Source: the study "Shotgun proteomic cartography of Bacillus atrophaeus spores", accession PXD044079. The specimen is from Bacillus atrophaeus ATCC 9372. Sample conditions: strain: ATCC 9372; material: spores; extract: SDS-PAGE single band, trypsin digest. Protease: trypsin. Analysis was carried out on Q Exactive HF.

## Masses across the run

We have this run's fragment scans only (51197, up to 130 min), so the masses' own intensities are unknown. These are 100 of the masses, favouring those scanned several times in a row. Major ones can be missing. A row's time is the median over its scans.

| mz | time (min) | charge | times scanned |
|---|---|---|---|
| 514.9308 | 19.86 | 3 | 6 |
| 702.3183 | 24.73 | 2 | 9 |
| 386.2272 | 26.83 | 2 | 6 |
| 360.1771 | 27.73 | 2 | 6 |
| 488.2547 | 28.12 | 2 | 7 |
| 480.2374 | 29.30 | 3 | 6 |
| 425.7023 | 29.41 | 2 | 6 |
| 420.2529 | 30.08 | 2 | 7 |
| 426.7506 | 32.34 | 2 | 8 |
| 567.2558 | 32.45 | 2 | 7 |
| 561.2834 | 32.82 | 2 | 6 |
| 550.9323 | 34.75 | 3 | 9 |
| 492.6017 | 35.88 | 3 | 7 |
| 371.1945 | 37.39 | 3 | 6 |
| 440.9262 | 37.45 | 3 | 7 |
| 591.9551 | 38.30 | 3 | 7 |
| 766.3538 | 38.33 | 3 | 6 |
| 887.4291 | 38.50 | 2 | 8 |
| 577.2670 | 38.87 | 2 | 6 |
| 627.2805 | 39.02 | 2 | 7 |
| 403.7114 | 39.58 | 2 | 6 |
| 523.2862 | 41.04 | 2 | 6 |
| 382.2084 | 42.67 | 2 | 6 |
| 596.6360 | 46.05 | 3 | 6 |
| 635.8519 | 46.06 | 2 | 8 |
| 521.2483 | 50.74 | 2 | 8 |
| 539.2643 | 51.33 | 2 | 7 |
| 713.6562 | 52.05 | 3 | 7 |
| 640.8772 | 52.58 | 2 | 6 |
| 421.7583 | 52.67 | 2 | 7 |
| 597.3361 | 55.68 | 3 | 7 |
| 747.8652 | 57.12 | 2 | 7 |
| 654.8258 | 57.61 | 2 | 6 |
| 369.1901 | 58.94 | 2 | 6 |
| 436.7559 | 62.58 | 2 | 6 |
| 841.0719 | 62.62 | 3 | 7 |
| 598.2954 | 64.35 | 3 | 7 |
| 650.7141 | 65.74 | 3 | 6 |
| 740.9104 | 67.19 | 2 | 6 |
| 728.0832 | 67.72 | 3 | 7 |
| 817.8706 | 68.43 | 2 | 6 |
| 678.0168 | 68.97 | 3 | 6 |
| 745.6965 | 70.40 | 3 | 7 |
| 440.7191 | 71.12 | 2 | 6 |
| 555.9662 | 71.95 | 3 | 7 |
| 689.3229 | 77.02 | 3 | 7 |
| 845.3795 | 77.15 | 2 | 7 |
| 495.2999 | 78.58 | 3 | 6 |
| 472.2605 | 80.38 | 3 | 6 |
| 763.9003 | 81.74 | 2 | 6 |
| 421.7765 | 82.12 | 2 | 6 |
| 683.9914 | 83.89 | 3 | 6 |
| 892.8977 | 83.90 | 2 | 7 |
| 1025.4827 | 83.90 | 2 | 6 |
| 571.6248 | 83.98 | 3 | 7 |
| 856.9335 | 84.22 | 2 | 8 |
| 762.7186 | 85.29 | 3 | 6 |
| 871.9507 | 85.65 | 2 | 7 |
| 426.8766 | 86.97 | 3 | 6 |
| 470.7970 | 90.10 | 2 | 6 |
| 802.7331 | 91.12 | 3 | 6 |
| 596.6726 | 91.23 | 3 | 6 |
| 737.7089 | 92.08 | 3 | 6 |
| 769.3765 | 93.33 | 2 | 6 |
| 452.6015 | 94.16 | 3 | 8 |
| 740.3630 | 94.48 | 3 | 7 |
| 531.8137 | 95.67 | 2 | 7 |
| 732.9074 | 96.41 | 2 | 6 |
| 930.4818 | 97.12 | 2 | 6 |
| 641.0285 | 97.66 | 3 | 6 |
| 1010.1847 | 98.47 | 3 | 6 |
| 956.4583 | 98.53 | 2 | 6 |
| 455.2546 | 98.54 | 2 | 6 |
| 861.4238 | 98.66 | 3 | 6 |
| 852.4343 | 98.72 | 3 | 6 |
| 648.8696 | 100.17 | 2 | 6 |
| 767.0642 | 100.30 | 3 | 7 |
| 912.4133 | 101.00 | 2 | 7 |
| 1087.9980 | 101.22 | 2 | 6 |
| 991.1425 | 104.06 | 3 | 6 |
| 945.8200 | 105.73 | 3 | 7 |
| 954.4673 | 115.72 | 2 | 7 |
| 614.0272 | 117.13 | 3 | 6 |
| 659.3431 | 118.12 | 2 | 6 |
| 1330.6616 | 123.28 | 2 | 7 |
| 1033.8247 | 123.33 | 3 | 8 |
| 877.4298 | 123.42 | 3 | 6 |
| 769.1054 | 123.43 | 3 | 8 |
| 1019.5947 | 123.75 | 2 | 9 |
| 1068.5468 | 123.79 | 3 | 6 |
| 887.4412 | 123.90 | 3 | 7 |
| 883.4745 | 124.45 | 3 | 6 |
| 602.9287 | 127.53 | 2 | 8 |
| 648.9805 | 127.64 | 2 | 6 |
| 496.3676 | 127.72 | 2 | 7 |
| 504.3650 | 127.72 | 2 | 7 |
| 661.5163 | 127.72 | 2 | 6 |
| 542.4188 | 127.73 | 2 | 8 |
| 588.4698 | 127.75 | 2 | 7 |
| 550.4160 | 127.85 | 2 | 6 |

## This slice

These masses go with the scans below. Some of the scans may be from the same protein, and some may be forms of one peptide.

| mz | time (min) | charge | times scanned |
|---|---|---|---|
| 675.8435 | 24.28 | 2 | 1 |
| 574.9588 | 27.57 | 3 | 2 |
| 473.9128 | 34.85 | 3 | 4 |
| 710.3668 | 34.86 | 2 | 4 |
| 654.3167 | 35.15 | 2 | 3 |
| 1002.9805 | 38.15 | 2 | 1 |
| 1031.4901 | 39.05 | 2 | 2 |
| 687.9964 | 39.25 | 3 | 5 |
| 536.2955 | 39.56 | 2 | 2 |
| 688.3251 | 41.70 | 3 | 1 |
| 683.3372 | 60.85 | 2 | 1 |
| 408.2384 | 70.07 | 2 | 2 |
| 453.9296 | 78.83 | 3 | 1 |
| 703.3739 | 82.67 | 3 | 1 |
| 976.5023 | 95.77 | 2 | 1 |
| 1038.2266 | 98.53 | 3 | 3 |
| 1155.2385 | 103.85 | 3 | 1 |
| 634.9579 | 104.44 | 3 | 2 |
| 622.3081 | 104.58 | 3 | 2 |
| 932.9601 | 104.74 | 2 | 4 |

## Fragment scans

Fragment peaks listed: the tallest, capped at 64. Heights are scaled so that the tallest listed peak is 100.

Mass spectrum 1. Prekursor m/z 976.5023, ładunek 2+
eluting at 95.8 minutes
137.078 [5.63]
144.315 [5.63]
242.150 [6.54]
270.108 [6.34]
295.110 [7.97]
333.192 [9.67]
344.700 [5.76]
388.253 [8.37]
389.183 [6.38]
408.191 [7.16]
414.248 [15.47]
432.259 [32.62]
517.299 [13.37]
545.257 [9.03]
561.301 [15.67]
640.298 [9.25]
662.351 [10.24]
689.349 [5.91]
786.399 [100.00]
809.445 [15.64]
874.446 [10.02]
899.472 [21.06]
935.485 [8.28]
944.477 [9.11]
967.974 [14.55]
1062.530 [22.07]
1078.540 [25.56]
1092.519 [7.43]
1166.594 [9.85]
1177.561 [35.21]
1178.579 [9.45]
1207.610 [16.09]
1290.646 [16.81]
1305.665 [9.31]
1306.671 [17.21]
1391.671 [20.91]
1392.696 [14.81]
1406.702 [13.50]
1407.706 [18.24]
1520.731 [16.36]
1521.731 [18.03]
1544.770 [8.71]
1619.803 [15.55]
Marked peaks:
- 786.399: y8
- 1177.561: y11
- 432.259: b4
- 1062.530: y10
- 899.472: y9
- 1391.671: y13
- 1521.731: y14 13C
- 1290.646: y12
- 1520.731: y14
- 561.301: b5
- 1619.803: y15
- 414.248: b4-18
- 967.974: p-17(2+)
- 517.299: y5
- 662.351: b6
- 874.446: y16(2+)
- 1166.594: b10
- 333.192: b3
- 388.253: y4
- 242.150: internal AGI
- 270.108: internal PGD
- 689.349: y7
Call: GFKVETLDYLPGDEAGIK, 0.99
Protein: Peptide chain release factor 2 (prfB, A0ABM5M1M1)

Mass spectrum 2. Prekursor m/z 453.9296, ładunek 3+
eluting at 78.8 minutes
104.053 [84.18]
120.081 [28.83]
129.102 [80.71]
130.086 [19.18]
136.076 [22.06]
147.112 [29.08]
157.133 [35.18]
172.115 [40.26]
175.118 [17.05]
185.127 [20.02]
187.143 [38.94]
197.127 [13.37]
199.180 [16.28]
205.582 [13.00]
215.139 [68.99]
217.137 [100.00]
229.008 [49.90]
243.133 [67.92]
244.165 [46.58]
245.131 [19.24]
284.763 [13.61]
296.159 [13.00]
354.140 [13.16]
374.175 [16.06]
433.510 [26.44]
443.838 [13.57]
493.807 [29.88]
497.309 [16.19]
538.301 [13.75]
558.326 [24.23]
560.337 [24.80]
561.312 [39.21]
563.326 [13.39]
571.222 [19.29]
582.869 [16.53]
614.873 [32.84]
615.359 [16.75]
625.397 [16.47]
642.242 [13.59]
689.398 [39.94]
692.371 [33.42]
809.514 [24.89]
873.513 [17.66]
Marked peaks:
- 217.137: a2
- 104.053: immonium M
- 129.102: y1-18
- 244.165: y2
- 689.398: y6
- 561.312: y5
- 614.873: y11(2+)
- 493.807: y9(2+)
- 147.112: y1
- 558.326: y10(2+)
- 245.131: b2
- 130.086: y1-17
- 873.513: y8
- 582.869: y11-64(2+)
- 625.397: y6-64
- 497.309: y5-64
- 374.175: b3
Call: MLELAIKGM[+15.9949]LPK, 0.99
Protein: Large ribosomal subunit protein uL13 (rplM, A0ABM5M3W6)

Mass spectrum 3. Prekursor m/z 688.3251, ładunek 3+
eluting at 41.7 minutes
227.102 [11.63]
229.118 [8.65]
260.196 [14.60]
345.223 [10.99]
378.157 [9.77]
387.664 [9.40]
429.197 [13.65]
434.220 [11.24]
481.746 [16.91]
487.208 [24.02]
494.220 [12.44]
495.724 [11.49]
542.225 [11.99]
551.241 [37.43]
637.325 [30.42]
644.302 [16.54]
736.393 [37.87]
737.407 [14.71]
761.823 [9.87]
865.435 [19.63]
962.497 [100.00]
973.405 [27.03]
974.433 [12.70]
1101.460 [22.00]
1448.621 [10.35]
Marked peaks:
- 962.497: y8
- 736.393: y6
- 551.241: b10(2+)
- 637.325: y5
- 973.405: b9
- 487.208: b9(2+)
- 1101.460: b10
- 865.435: y7
- 481.746: y8(2+)
- 542.225: b10-18(2+)
- 227.102: internal PE
- 345.223: y3
- 387.664: b7(2+)
- 229.118: y4-17(2+)
Call: GSEHPHQ[+0.9840]AQQPEVYELRG, 0.55; or GSEHPHQAQ[+0.9840]QPEVYELRG, 0.25
Protein: Large ribosomal subunit protein uL13 (rplM, A0ABM5M3W6), if the peptide is right

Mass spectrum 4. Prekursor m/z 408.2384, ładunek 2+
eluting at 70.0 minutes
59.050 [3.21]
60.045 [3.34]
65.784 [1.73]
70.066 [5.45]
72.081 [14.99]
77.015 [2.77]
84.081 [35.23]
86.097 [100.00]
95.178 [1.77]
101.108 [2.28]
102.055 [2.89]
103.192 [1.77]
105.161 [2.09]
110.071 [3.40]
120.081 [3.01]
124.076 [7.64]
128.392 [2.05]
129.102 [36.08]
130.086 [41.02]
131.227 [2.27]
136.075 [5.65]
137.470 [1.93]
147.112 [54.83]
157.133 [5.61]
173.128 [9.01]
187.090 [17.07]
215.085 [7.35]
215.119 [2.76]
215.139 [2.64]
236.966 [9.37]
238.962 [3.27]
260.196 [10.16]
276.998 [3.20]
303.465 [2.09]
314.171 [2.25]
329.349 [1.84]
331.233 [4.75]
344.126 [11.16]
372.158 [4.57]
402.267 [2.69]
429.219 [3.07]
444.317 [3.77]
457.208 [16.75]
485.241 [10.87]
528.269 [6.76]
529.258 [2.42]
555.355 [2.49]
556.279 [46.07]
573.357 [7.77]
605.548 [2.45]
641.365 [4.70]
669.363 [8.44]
Marked peaks:
- 86.097: immonium L/I
- 147.112: y1
- 556.279: b5
- 130.086: y1-17
- 129.102: y1-18
- 84.081: immonium K-17
- 485.241: b4
- 260.196: y2
- 669.363: b6
- 331.233: y3
- 641.365: a6
- 372.158: b3
- 444.317: y4
- 101.108: immonium K
Call: M[+15.9949]LE[-18.0106]LAIK, 0.50
Protein: Large ribosomal subunit protein uL13 (rplM, A0ABM5M3W6), if the peptide is right

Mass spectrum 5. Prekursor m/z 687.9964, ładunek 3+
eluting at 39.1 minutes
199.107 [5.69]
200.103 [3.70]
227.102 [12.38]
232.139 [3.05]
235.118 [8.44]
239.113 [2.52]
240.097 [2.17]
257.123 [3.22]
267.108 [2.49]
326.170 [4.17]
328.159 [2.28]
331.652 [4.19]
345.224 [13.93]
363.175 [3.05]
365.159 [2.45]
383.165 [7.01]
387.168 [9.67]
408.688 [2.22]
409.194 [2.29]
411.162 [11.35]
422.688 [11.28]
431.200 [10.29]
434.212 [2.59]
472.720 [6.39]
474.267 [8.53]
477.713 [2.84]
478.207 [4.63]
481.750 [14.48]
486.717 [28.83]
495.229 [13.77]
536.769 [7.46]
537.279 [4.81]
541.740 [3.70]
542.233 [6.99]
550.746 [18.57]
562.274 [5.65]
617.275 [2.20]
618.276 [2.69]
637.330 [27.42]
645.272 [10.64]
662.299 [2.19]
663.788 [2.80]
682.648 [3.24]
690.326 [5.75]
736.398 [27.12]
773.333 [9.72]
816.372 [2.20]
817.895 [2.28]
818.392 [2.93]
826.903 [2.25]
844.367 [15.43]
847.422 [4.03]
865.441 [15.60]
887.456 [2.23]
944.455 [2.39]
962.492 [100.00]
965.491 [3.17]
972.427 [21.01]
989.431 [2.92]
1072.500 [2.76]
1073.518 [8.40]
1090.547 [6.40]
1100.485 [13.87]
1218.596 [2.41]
Marked peaks:
- 962.492: y8
- 486.717: b9(2+)
- 637.330: y5
- 736.398: y6
- 972.427: b9
- 550.746: b10(2+)
- 865.441: y7
- 844.367: b8
- 481.750: y8(2+)
- 345.224: y3
- 1100.485: b10
- 227.102: internal PE
- 411.162: b4
- 422.688: b8(2+)
- 645.272: b6
- 773.333: b7
- 387.168: b7(2+)
- 474.267: y4
- 235.118: internal HP
- 1073.518: y9-17
- 536.769: y9-18(2+)
- 383.165: a4
- 542.233: b10-17(2+)
- 1090.547: y9
- 690.326: internal PHQAQQ
- 199.107: internal PE-28
- 562.274: internal PHQAQ
- 478.207: b9-17(2+)
- 326.170: internal PEV
- 847.422: y7-18
- 541.740: b10-18(2+)
- 200.103: internal QA
- 257.123: internal QQ
- 363.175: internal PHQ
- 232.139: y2
- 818.392: y14-17(2+) 13C
- 477.713: b9-18(2+)
- 663.788: b12(2+)
- 618.276: internal PEVYE
- 434.212: internal PHQA
- 239.113: internal EH-28
- 267.108: internal EH
- 328.159: internal QAQ
- 817.895: y14-17(2+)
- 617.275: a6
- 816.372: a8
Call: GSEHPHQAQQPEVYELRG, 0.99
Protein: Large ribosomal subunit protein uL13 (rplM, A0ABM5M3W6)

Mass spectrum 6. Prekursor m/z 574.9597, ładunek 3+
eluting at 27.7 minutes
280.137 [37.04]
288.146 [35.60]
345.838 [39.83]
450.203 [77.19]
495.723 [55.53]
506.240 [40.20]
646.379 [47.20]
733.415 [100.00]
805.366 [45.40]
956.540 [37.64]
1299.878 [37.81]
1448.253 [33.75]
Marked peaks:
- 733.415: y6
- 495.723: b9(2+)
- 646.379: y5
- 805.366: b7
- 506.240: b4
Call: M[+15.9949]RTTPMANASTIERK, 0.70; or MRTTPM[+15.9949]ANASTIERK, 0.15
Protein: Large ribosomal subunit protein uL13 (rplM, A0ABM5M3W6)

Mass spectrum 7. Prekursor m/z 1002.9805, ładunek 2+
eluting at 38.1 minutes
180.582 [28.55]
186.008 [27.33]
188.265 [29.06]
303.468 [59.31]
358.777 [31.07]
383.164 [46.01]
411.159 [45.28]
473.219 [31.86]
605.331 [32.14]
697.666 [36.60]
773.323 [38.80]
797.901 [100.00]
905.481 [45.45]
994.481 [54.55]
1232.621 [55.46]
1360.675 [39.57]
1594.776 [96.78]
Relative to scan 5, the neutral mass is about 57.02 Da lighter. Recurring here: scan 5's b4 and b7. Moved by the same mass: that scan's y8 to 905.481 (y7 here).
Marked peaks:
- 797.901: y13(2+)
- 1594.776: y13
- 1232.621: y10
- 994.481: p-17(2+)
- 383.164: a4
- 905.481: y7
- 411.159: b4
- 1360.675: y11
- 773.323: b7
Call: GSEHPHQAQQPEVYELR, 0.90
Protein: Large ribosomal subunit protein uL13 (rplM, A0ABM5M3W6)

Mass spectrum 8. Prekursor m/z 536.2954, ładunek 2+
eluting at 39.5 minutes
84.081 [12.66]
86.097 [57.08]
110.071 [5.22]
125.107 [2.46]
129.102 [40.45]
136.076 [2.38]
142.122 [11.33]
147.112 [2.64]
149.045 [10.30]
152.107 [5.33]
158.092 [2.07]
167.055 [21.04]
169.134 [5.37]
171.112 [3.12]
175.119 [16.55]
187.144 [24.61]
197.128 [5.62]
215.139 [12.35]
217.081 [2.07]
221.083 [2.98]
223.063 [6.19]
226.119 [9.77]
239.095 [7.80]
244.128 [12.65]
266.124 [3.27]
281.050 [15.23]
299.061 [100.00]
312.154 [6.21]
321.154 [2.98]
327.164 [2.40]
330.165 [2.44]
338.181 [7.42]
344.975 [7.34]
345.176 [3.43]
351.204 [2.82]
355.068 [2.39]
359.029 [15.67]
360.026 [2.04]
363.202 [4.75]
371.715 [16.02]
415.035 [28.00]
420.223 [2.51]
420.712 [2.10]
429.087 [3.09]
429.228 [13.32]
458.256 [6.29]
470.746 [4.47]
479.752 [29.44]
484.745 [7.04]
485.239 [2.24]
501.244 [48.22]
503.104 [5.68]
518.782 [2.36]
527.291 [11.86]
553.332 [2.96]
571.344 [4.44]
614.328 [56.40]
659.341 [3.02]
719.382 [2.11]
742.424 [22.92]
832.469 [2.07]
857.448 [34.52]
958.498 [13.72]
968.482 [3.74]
Marked peaks:
- 86.097: immonium L/I
- 614.328: y4
- 501.244: y3
- 857.448: y6
- 479.752: y7(2+)
- 187.144: a2
- 742.424: y5
- 175.119: y1
- 371.715: y5(2+)
- 958.498: y7
- 429.228: y6(2+)
- 84.081: immonium K-17
- 244.128: internal DK
- 215.139: b2
- 527.291: p-18(2+)
- 338.181: y2
- 458.256: b4
- 312.154: b3-18
- 197.128: b2-18
- 363.202: y5-17(2+)
- 470.746: y7-18(2+)
- 571.344: b5
- 345.176: internal TDK
- 321.154: y2-17
- 553.332: b5-18
- 420.223: y6-18(2+)
- 330.165: b3
- 327.164: internal TDK-18
- 136.076: immonium Y
- 420.712: y6-17(2+)
- 217.081: internal TD
- 158.092: y1-17
Call: LTDKIYYR, 0.99
Protein: Large ribosomal subunit protein uL13 (rplM, A0ABM5M3W6)

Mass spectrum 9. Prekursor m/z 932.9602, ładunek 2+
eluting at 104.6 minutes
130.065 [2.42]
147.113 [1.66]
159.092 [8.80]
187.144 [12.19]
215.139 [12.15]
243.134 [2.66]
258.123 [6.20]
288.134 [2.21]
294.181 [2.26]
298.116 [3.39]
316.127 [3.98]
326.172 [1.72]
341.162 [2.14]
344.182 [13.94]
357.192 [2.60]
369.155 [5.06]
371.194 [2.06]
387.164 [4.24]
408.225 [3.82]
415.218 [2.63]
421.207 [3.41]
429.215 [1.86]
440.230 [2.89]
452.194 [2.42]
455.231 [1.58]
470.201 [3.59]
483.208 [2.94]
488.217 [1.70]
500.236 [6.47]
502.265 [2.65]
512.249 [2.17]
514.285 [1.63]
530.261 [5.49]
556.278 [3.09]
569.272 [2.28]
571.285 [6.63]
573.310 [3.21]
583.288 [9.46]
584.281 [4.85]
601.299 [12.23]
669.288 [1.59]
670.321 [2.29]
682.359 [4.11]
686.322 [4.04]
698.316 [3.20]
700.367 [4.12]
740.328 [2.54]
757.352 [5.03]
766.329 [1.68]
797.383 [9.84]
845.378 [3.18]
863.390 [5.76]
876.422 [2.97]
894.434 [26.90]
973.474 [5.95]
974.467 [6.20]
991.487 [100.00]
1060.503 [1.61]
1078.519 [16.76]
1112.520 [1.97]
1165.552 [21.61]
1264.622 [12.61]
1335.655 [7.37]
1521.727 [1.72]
Marked peaks:
- 991.487: y8
- 894.434: y7
- 1165.552: y10
- 1078.519: y9
- 344.182: b3
- 1264.622: y11
- 601.299: b5
- 187.144: a2
- 215.139: b2
- 797.383: y6
- 159.092: immonium W
- 1335.655: y12
- 571.285: y4
- 258.123: internal WA
- 974.467: y8-17
- 973.474: y8-18
- 530.261: b4
- 369.155: internal EWA-18
- 387.164: internal EWA
- 700.367: b6
- 682.359: b6-18
- 316.127: internal EW
- 408.225: y3
- 421.207: internal PPPE
- 698.316: internal PPPEYN
- 876.422: y7-18
- 243.134: internal LE
- 502.265: a4
- 357.192: internal WAV
- 294.181: y2
- 288.134: internal EW-28
- 512.249: b4-18
- 371.194: internal VSSP
- 429.215: internal LEW
- 1521.727: y13
- 326.172: b3-18
- 147.113: y1
- 1060.503: y9-18
Call: TLEWAVSSPPPEYNFK, 0.99
Protein: Cytochrome c oxidase subunit 1 (BATR1942_05225, A0ABM5LW67)

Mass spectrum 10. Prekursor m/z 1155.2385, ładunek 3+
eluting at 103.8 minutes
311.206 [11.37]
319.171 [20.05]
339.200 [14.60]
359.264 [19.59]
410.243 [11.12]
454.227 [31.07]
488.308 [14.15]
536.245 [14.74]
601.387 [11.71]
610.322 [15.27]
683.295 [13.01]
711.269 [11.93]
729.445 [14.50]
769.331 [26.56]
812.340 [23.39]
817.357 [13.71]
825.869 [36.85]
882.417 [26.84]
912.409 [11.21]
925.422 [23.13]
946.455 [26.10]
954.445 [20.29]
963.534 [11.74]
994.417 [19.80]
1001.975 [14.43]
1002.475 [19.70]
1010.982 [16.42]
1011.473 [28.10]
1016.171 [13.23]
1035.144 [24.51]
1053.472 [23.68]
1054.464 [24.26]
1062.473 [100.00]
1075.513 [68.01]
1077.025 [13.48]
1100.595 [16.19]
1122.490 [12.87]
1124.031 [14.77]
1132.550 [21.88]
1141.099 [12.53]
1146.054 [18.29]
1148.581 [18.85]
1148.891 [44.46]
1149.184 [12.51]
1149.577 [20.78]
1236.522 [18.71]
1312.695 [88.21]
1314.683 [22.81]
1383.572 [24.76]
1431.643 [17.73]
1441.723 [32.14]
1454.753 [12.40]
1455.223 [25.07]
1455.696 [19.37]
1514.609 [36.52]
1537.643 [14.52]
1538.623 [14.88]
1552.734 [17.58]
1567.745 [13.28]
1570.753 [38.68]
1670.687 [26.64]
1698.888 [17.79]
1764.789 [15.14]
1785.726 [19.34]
Marked peaks:
- 1312.695: y11
- 1075.513: b18(2+)
- 1148.891: p-17(3+)
- 1570.753: y13
- 825.869: b14(2+)
- 1441.723: y12
- 882.417: b15(2+)
- 769.331: b13(2+)
- 946.455: b16(2+)
- 1053.472: b9
- 812.340: b7
- 925.422: b8
- 1002.475: b17-17(2+)
- 359.264: y3
- 1148.581: p-18(3+)
- 1698.888: y14
- 1010.982: b17(2+)
- 1124.031: b19(2+)
- 536.245: b5-18
- 1537.643: b13
- 729.445: y6
- 1001.975: b17-18(2+)
- 488.308: y4
- 817.357: b14-17(2+)
- 683.295: b6
- 1454.753: y24(2+)
- 601.387: y5
Call: LSESHEELQMTHDLLKEEPDEELQLELVK picked at isotope +2, 0.99
Protein: Peptide chain release factor 2 (prfB, A0ABM5M1M1)

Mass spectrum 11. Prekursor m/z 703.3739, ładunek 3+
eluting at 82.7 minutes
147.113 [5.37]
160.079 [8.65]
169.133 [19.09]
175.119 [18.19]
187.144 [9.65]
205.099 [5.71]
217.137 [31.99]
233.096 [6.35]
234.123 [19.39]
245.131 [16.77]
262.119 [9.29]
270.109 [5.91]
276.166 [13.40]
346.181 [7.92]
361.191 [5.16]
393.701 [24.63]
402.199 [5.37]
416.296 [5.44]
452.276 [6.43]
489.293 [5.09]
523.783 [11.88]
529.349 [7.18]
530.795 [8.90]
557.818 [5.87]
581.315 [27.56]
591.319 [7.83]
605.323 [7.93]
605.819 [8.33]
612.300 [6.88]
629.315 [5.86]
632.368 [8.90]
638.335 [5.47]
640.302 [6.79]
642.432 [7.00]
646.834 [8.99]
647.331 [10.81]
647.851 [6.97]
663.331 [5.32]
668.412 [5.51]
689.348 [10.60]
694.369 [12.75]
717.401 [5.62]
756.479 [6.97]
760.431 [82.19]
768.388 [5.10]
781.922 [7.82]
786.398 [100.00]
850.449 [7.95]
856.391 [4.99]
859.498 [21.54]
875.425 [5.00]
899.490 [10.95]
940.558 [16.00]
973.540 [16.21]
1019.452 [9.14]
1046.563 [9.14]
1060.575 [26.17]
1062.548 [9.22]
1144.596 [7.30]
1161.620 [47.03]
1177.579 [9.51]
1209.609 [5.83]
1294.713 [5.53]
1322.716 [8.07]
Against scan 1, the neutral mass is about 156.11 Da heavier. The peaks in common include scan 1's y7, y8, y9, y10 and y11. Shifted by that mass: scan 1's b3 to 489.293 (b4 here), b5 to 717.401 (b6 here), b10 to 1322.716 (b11 here).
Marked peaks:
- 786.398: y8
- 393.701: y8(2+)
- 523.783: b9(2+)
- 899.490: y9
- 689.348: y7
- 1177.579: y11
- 1062.548: y10
- 1046.563: b9
- 605.819: b10(2+) 13C
- 1322.716: b11
- 605.323: b10(2+)
- 270.109: internal PGD
- 1209.609: b10
- 717.401: b6
- 1294.713: a11
- 147.113: y1
- 768.388: y8-18
- 489.293: b4
Call: RGFKVETLDYLPGDEAGIK, 0.90
Protein: Peptide chain release factor 2 (prfB, A0ABM5M1M1)

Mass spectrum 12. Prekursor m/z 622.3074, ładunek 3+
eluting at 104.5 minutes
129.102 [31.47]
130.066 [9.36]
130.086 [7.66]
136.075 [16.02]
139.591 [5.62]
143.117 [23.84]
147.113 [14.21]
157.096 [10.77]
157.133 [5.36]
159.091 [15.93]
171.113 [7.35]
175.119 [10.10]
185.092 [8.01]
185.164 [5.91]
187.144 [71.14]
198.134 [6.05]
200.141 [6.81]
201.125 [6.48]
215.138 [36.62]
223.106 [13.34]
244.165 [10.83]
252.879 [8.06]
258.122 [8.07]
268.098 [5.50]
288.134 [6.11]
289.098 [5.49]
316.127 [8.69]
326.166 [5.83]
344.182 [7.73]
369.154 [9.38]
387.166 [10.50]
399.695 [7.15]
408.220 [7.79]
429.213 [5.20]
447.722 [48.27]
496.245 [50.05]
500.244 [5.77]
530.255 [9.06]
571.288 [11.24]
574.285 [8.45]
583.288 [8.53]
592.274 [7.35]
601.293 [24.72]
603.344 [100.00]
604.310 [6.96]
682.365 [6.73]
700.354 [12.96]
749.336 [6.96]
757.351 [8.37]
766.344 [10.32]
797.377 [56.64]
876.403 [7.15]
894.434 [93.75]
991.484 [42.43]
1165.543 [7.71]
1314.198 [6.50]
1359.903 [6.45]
Same neutral mass as scan 9, in a different charge state and at about the same time. The peaks in common include that scan's b6, y1, y3, y4, y6, y7, y8 and y10.
Marked peaks:
- 894.434: y7
- 187.144: a2
- 797.377: y6
- 496.245: y8(2+)
- 447.722: y7(2+)
- 991.484: y8
- 215.138: b2
- 129.102: y1-18
- 601.293: b5
- 143.117: internal AV-28
- 136.075: immonium Y
- 159.091: immonium W
- 147.113: y1
- 700.354: b6
- 571.288: y4
- 157.096: internal SP-28
- 387.166: internal EWA
- 369.154: internal EWA-18
- 530.255: b4
- 316.127: internal EW
- 583.288: y10(2+)
- 574.285: y10-18(2+)
- 258.122: internal WA
- 185.092: internal SP
- 408.220: y3
- 344.182: b3
- 1165.543: y10
- 130.086: y1-17
- 171.113: internal AV
- 682.365: b6-18
- 288.134: internal EW-28
- 326.166: b3-18
- 429.213: internal LEW
Call: TLEWAVSSPPPEYNFK, 0.99
Protein: Cytochrome c oxidase subunit 1 (BATR1942_05225, A0ABM5LW67)

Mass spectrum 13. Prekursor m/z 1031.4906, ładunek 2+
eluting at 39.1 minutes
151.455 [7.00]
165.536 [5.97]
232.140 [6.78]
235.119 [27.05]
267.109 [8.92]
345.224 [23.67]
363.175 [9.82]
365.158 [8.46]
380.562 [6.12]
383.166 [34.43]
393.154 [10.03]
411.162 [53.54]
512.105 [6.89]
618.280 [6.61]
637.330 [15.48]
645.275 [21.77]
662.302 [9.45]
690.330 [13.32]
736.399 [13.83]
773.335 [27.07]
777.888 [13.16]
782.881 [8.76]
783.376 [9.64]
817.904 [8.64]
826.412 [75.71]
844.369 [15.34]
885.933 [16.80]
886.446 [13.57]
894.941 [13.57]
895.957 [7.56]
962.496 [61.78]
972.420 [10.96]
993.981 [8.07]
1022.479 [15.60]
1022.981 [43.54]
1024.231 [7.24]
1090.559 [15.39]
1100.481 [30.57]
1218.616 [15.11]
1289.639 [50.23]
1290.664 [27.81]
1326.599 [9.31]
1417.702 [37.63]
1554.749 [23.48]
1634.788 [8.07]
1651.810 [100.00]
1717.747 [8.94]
The same neutral mass as scan 5, in a different charge state and at about the same time. Recurring here: that scan's b9, b10, y2, y3, y5, y6, y8 and y9.
Marked peaks:
- 1651.810: y14
- 826.412: y14(2+)
- 962.496: y8
- 411.162: b4
- 1289.639: y11
- 1022.981: p-17(2+)
- 1417.702: y12
- 383.166: a4
- 1100.481: b10
- 773.335: b7
- 235.119: internal HP
- 345.224: y3
- 1554.749: y13
- 645.275: b6
- 885.933: y15-18(2+)
- 1022.479: p-18(2+)
- 637.330: y5
- 1090.559: y9
- 844.369: b8
- 1218.616: y10
- 736.399: y6
- 886.446: y15-17(2+)
- 894.941: y15(2+)
- 690.330: internal PHQAQQ
- 777.888: y13(2+)
- 972.420: b9
- 393.154: b4-18
- 363.175: internal PHQ
- 1326.599: b12
- 1717.747: b15
- 267.109: internal EH
- 817.904: y14-17(2+)
- 993.981: b17(2+)
- 1634.788: y14-17
- 232.140: y2
- 618.280: internal PEVYE
Call: GSEHPHQAQQPEVYELRG, 0.99
Protein: Large ribosomal subunit protein uL13 (rplM, A0ABM5M3W6)

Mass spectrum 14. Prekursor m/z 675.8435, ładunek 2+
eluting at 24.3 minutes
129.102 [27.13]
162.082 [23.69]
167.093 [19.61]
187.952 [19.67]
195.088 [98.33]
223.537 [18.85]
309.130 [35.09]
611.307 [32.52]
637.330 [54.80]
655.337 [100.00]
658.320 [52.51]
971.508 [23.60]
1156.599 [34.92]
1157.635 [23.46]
Marked peaks:
- 195.088: b2
- 309.130: b3
- 1156.599: y10
- 129.102: y1-18
- 971.508: y8
- 167.093: a2
Call: GHNAYGYIKAEK, 0.90
Protein: Peptide chain release factor 2 (prfB, A0ABM5M1M1)

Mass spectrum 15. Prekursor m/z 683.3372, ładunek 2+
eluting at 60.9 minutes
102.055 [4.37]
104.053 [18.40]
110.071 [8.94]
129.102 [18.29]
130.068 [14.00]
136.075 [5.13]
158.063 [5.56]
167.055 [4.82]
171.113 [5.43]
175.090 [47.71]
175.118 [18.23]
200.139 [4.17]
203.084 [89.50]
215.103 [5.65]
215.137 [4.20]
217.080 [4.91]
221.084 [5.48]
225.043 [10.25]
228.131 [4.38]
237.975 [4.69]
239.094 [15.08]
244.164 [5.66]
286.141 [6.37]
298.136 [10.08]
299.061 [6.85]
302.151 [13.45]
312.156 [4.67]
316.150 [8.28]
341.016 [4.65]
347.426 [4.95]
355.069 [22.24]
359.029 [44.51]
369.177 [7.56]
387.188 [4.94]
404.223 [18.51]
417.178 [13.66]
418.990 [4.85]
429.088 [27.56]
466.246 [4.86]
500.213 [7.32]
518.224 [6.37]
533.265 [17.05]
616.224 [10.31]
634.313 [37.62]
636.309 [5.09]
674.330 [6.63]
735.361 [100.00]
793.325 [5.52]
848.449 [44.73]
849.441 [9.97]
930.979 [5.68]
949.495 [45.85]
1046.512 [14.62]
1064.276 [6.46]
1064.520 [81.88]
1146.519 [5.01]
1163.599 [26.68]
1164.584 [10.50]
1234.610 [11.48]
Marked peaks:
- 735.361: y6
- 203.084: b2
- 1064.520: y9
- 175.090: a2
- 949.495: y8
- 848.449: y7
- 634.313: y5
- 1163.599: y10
- 404.223: y3
- 104.053: immonium M
- 175.118: y1
- 533.265: y4
- 1046.512: y9-18
- 417.178: b4
- 302.151: b3
- 1234.610: y11
- 298.136: internal VDT-18
- 316.150: internal VDT
- 500.213: b5-18
- 674.330: p-18(2+)
- 286.141: internal AVD
- 518.224: b5
- 215.103: internal VD
- 171.113: internal AV
- 387.188: internal AVDT
- 217.080: internal DT
- 466.246: y8-18(2+)
- 102.055: immonium E
- 215.137: internal TL
Call: MAVDTLTTETQR, 0.99
Protein: RNA polymerase sigma factor SigB (BATR1942_21105, A0ABM5M4L9)

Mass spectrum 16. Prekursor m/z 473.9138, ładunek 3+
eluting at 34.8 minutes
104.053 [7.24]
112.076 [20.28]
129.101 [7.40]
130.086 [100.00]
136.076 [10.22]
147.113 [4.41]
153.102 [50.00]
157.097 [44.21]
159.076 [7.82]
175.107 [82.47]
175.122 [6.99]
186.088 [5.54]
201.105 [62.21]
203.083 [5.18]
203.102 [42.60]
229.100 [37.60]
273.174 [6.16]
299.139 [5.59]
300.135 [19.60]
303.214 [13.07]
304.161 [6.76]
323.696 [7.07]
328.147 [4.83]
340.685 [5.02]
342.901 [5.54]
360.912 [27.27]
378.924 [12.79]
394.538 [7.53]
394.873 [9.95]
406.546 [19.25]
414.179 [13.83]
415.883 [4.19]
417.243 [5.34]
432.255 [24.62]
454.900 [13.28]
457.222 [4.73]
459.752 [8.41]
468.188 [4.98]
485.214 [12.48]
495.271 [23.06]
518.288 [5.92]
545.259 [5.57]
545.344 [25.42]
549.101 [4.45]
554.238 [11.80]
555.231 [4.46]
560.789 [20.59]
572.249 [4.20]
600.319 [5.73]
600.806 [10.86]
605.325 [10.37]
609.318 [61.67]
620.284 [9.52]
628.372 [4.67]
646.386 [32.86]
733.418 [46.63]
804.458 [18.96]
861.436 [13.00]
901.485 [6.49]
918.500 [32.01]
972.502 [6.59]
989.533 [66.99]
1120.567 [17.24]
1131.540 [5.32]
Marked peaks:
- 130.086: y1-17
- 175.107: a2
- 989.533: y9
- 201.105: internal PM-28
- 609.318: y11(2+)
- 733.418: y6
- 203.102: b2
- 229.100: internal PM
- 646.386: y5
- 918.500: y8
- 545.344: y4
- 432.255: y3
- 495.271: y9(2+)
- 560.789: y10(2+)
- 300.135: internal PMA
- 406.546: y11(3+)
- 804.458: y7
- 1120.567: y10
- 414.179: internal PMAN
- 303.214: y2
- 485.214: internal PMANA
- 600.806: y11-17(2+)
- 459.752: y8(2+)
- 159.076: internal AS
- 129.101: y1-18
- 104.053: immonium M
- 323.696: y5(2+)
- 972.502: y9-17
- 273.174: y4(2+)
- 600.319: y11-18(2+)
- 186.088: internal AN
- 203.083: internal MA
- 628.372: y5-18
- 147.113: y1
- 572.249: internal PMANAS
Call: TTPMANASTIERK, 0.99
Protein: Large ribosomal subunit protein uL13 (rplM, A0ABM5M3W6)

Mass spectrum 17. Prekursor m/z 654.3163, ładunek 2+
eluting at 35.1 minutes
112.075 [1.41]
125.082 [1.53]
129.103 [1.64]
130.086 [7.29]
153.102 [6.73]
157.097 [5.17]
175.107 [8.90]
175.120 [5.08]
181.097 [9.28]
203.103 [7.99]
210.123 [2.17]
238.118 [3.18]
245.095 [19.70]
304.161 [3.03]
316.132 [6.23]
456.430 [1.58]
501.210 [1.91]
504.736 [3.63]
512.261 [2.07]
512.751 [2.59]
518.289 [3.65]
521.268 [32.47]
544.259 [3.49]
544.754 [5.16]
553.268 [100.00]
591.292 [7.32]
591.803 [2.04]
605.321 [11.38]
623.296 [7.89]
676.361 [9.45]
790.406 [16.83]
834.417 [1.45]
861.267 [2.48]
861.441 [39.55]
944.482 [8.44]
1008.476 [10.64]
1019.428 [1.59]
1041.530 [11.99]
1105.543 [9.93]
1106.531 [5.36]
Relative to scan 16, the neutral mass is about 112.10 Da lighter. Shared peaks include that scan's b2. Shifted by that mass, divided by the ion's charge: that scan's y10 to 1008.476 (y9 here), y10(2+) to 504.736 (y9(2+) here), y11(2+) to 553.268 (y10(2+) here).
Marked peaks:
- 553.268: y10(2+)
- 861.441: y8
- 521.268: y10-64(2+)
- 245.095: internal PM[+15.9949]
- 790.406: y7
- 1041.530: y10-64
- 605.321: y5
- 1008.476: y9
- 676.361: y6
- 175.107: a2
- 944.482: y9-64
- 203.103: b2
- 316.132: internal PM[+15.9949]A
- 544.754: y10-17(2+)
- 175.120: y1
- 518.289: y4
- 504.736: y9(2+)
- 544.259: y10-18(2+)
- 304.161: y2
- 501.210: internal PM[+15.9949]ANA
Call: TTPM[+15.9949]ANASTIER, 0.99
Protein: Large ribosomal subunit protein uL13 (rplM, A0ABM5M3W6)

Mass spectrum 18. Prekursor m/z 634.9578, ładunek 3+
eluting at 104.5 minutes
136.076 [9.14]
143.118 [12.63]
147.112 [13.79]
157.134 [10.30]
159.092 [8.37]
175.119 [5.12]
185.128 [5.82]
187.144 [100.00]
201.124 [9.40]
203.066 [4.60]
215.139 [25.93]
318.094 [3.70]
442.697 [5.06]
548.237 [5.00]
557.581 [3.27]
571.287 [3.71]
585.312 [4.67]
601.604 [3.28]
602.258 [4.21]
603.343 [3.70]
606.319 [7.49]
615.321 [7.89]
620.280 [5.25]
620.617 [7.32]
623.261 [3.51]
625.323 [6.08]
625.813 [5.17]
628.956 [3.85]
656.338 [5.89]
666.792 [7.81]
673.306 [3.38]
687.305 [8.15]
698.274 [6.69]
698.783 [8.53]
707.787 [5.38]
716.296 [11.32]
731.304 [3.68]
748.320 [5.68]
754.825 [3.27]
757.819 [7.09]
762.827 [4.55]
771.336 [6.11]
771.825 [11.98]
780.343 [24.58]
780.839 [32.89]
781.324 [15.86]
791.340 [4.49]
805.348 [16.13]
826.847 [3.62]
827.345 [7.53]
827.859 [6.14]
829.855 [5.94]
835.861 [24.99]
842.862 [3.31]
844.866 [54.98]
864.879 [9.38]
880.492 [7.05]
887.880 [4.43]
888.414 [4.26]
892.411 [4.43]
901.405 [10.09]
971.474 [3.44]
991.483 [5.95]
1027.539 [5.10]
Relative to scan 9, the neutral mass is about 37.95 Da heavier. Shared peaks include that scan's b2, y1 and y4.
Marked peaks:
- 187.144: a2
- 844.866: y14(2+)
- 780.839: y13(2+) 13C
- 215.139: b2
- 835.861: y14-18(2+)
- 780.343: y13(2+)
- 147.112: y1
- 771.825: y13-17(2+)
- 901.405: y15(2+)
- 136.076: immonium Y
- 159.092: immonium W
- 687.305: y12(2+)
- 771.336: y13-18(2+)
- 892.411: y15-18(2+)
- 602.258: y10(2+)
- 628.956: p-18(3+)
- 571.287: y4
- 971.474: b9
Call: TLEWAVSSPPPEYNFK with a calcium ion in place of two protons (+37.947 Da) (unlocalised), 0.90
Protein: Cytochrome c oxidase subunit 1 (BATR1942_05225, A0ABM5LW67)

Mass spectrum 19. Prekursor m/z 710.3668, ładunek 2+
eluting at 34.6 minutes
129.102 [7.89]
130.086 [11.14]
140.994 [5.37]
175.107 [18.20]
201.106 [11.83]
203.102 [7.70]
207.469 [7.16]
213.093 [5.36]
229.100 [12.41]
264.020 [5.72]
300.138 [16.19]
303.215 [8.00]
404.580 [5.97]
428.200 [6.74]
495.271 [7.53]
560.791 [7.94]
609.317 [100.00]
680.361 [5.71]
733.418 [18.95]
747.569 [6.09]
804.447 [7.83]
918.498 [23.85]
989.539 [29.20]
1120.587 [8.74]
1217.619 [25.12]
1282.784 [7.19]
The same neutral mass as scan 16, in a different charge state and at about the same time. Shared peaks include that scan's b2, y2, y6, y8, y9, y9(2+), y10(2+) and y11(2+).
Marked peaks:
- 609.317: y11(2+)
- 989.539: y9
- 1217.619: y11
- 918.498: y8
- 733.418: y6
- 175.107: a2
- 300.138: internal PMA
- 229.100: internal PM
- 201.106: internal PM-28
- 130.086: y1-17
- 303.215: y2
- 560.791: y10(2+)
- 129.102: y1-18
- 203.102: b2
- 495.271: y9(2+)
Call: TTPMANASTIERK, 0.99
Protein: Large ribosomal subunit protein uL13 (rplM, A0ABM5M3W6)

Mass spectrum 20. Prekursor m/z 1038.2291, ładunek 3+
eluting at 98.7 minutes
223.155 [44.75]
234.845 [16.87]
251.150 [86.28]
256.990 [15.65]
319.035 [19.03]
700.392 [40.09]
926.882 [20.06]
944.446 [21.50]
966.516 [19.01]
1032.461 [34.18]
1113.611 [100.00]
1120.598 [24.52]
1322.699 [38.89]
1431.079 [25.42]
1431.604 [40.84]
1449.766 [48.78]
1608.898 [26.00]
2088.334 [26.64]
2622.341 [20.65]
Marked peaks: no ion series assigned
Call: unknown

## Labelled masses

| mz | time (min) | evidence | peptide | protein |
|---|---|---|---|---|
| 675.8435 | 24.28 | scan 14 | GHNAYGYIKAEK | prfB |
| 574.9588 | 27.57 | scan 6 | M[+15.9949]RTTPMANASTIERK (site uncertain) | rplM |
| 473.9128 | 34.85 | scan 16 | TTPMANASTIERK | rplM |
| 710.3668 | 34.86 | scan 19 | TTPMANASTIERK | rplM |
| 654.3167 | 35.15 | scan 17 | TTPM[+15.9949]ANASTIER | rplM |
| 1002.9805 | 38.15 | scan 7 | GSEHPHQAQQPEVYELR | rplM |
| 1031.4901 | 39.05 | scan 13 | GSEHPHQAQQPEVYELRG | rplM |
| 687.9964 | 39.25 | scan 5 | GSEHPHQAQQPEVYELRG | rplM |
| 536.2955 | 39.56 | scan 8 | LTDKIYYR | rplM |
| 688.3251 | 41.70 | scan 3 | GSEHPHQ[+0.9840]AQQPEVYELRG (uncertain) | rplM, if the peptide is right |
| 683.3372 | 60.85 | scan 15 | MAVDTLTTETQR | RNA polymerase sigma factor SigB (A0ABM5M4L9) |
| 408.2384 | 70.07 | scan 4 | M[+15.9949]LE[-18.0106]LAIK (only a guess) | rplM, if the peptide is right |
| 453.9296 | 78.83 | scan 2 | MLELAIKGM[+15.9949]LPK | rplM |
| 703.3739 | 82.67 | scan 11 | RGFKVETLDYLPGDEAGIK | prfB |
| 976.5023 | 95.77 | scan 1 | GFKVETLDYLPGDEAGIK | prfB |
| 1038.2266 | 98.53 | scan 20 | not assigned | - |
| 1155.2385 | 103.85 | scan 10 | LSESHEELQMTHDLLKEEPDEELQLELVK picked at isotope +2 | prfB |
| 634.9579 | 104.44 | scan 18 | TLEWAVSSPPPEYNFK with a calcium ion in place of two protons (+37.947 Da) (unlocalised) | Cytochrome c oxidase subunit 1 (A0ABM5LW67) |
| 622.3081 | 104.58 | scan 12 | TLEWAVSSPPPEYNFK | Cytochrome c oxidase subunit 1 (A0ABM5LW67) |
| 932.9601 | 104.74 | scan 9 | TLEWAVSSPPPEYNFK | Cytochrome c oxidase subunit 1 (A0ABM5LW67) |

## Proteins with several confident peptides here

- Scans 1, 10, 11 and 14: 4 peptides of Peptide chain release factor 2 (prfB, A0ABM5M1M1). These scans cover residues 33-61, 119-137 and 145-156 of its 327 residues.
- Scans 2, 5, 6, 7, 8, 13, 16, 17 and 19: 7 peptides of Large ribosomal subunit protein uL13 (rplM, A0ABM5M3W6). These scans cover residues 1-15, 70-77, 101-112 and 128-145 of its 145 residues. Scans 3 and 4 may belong here too.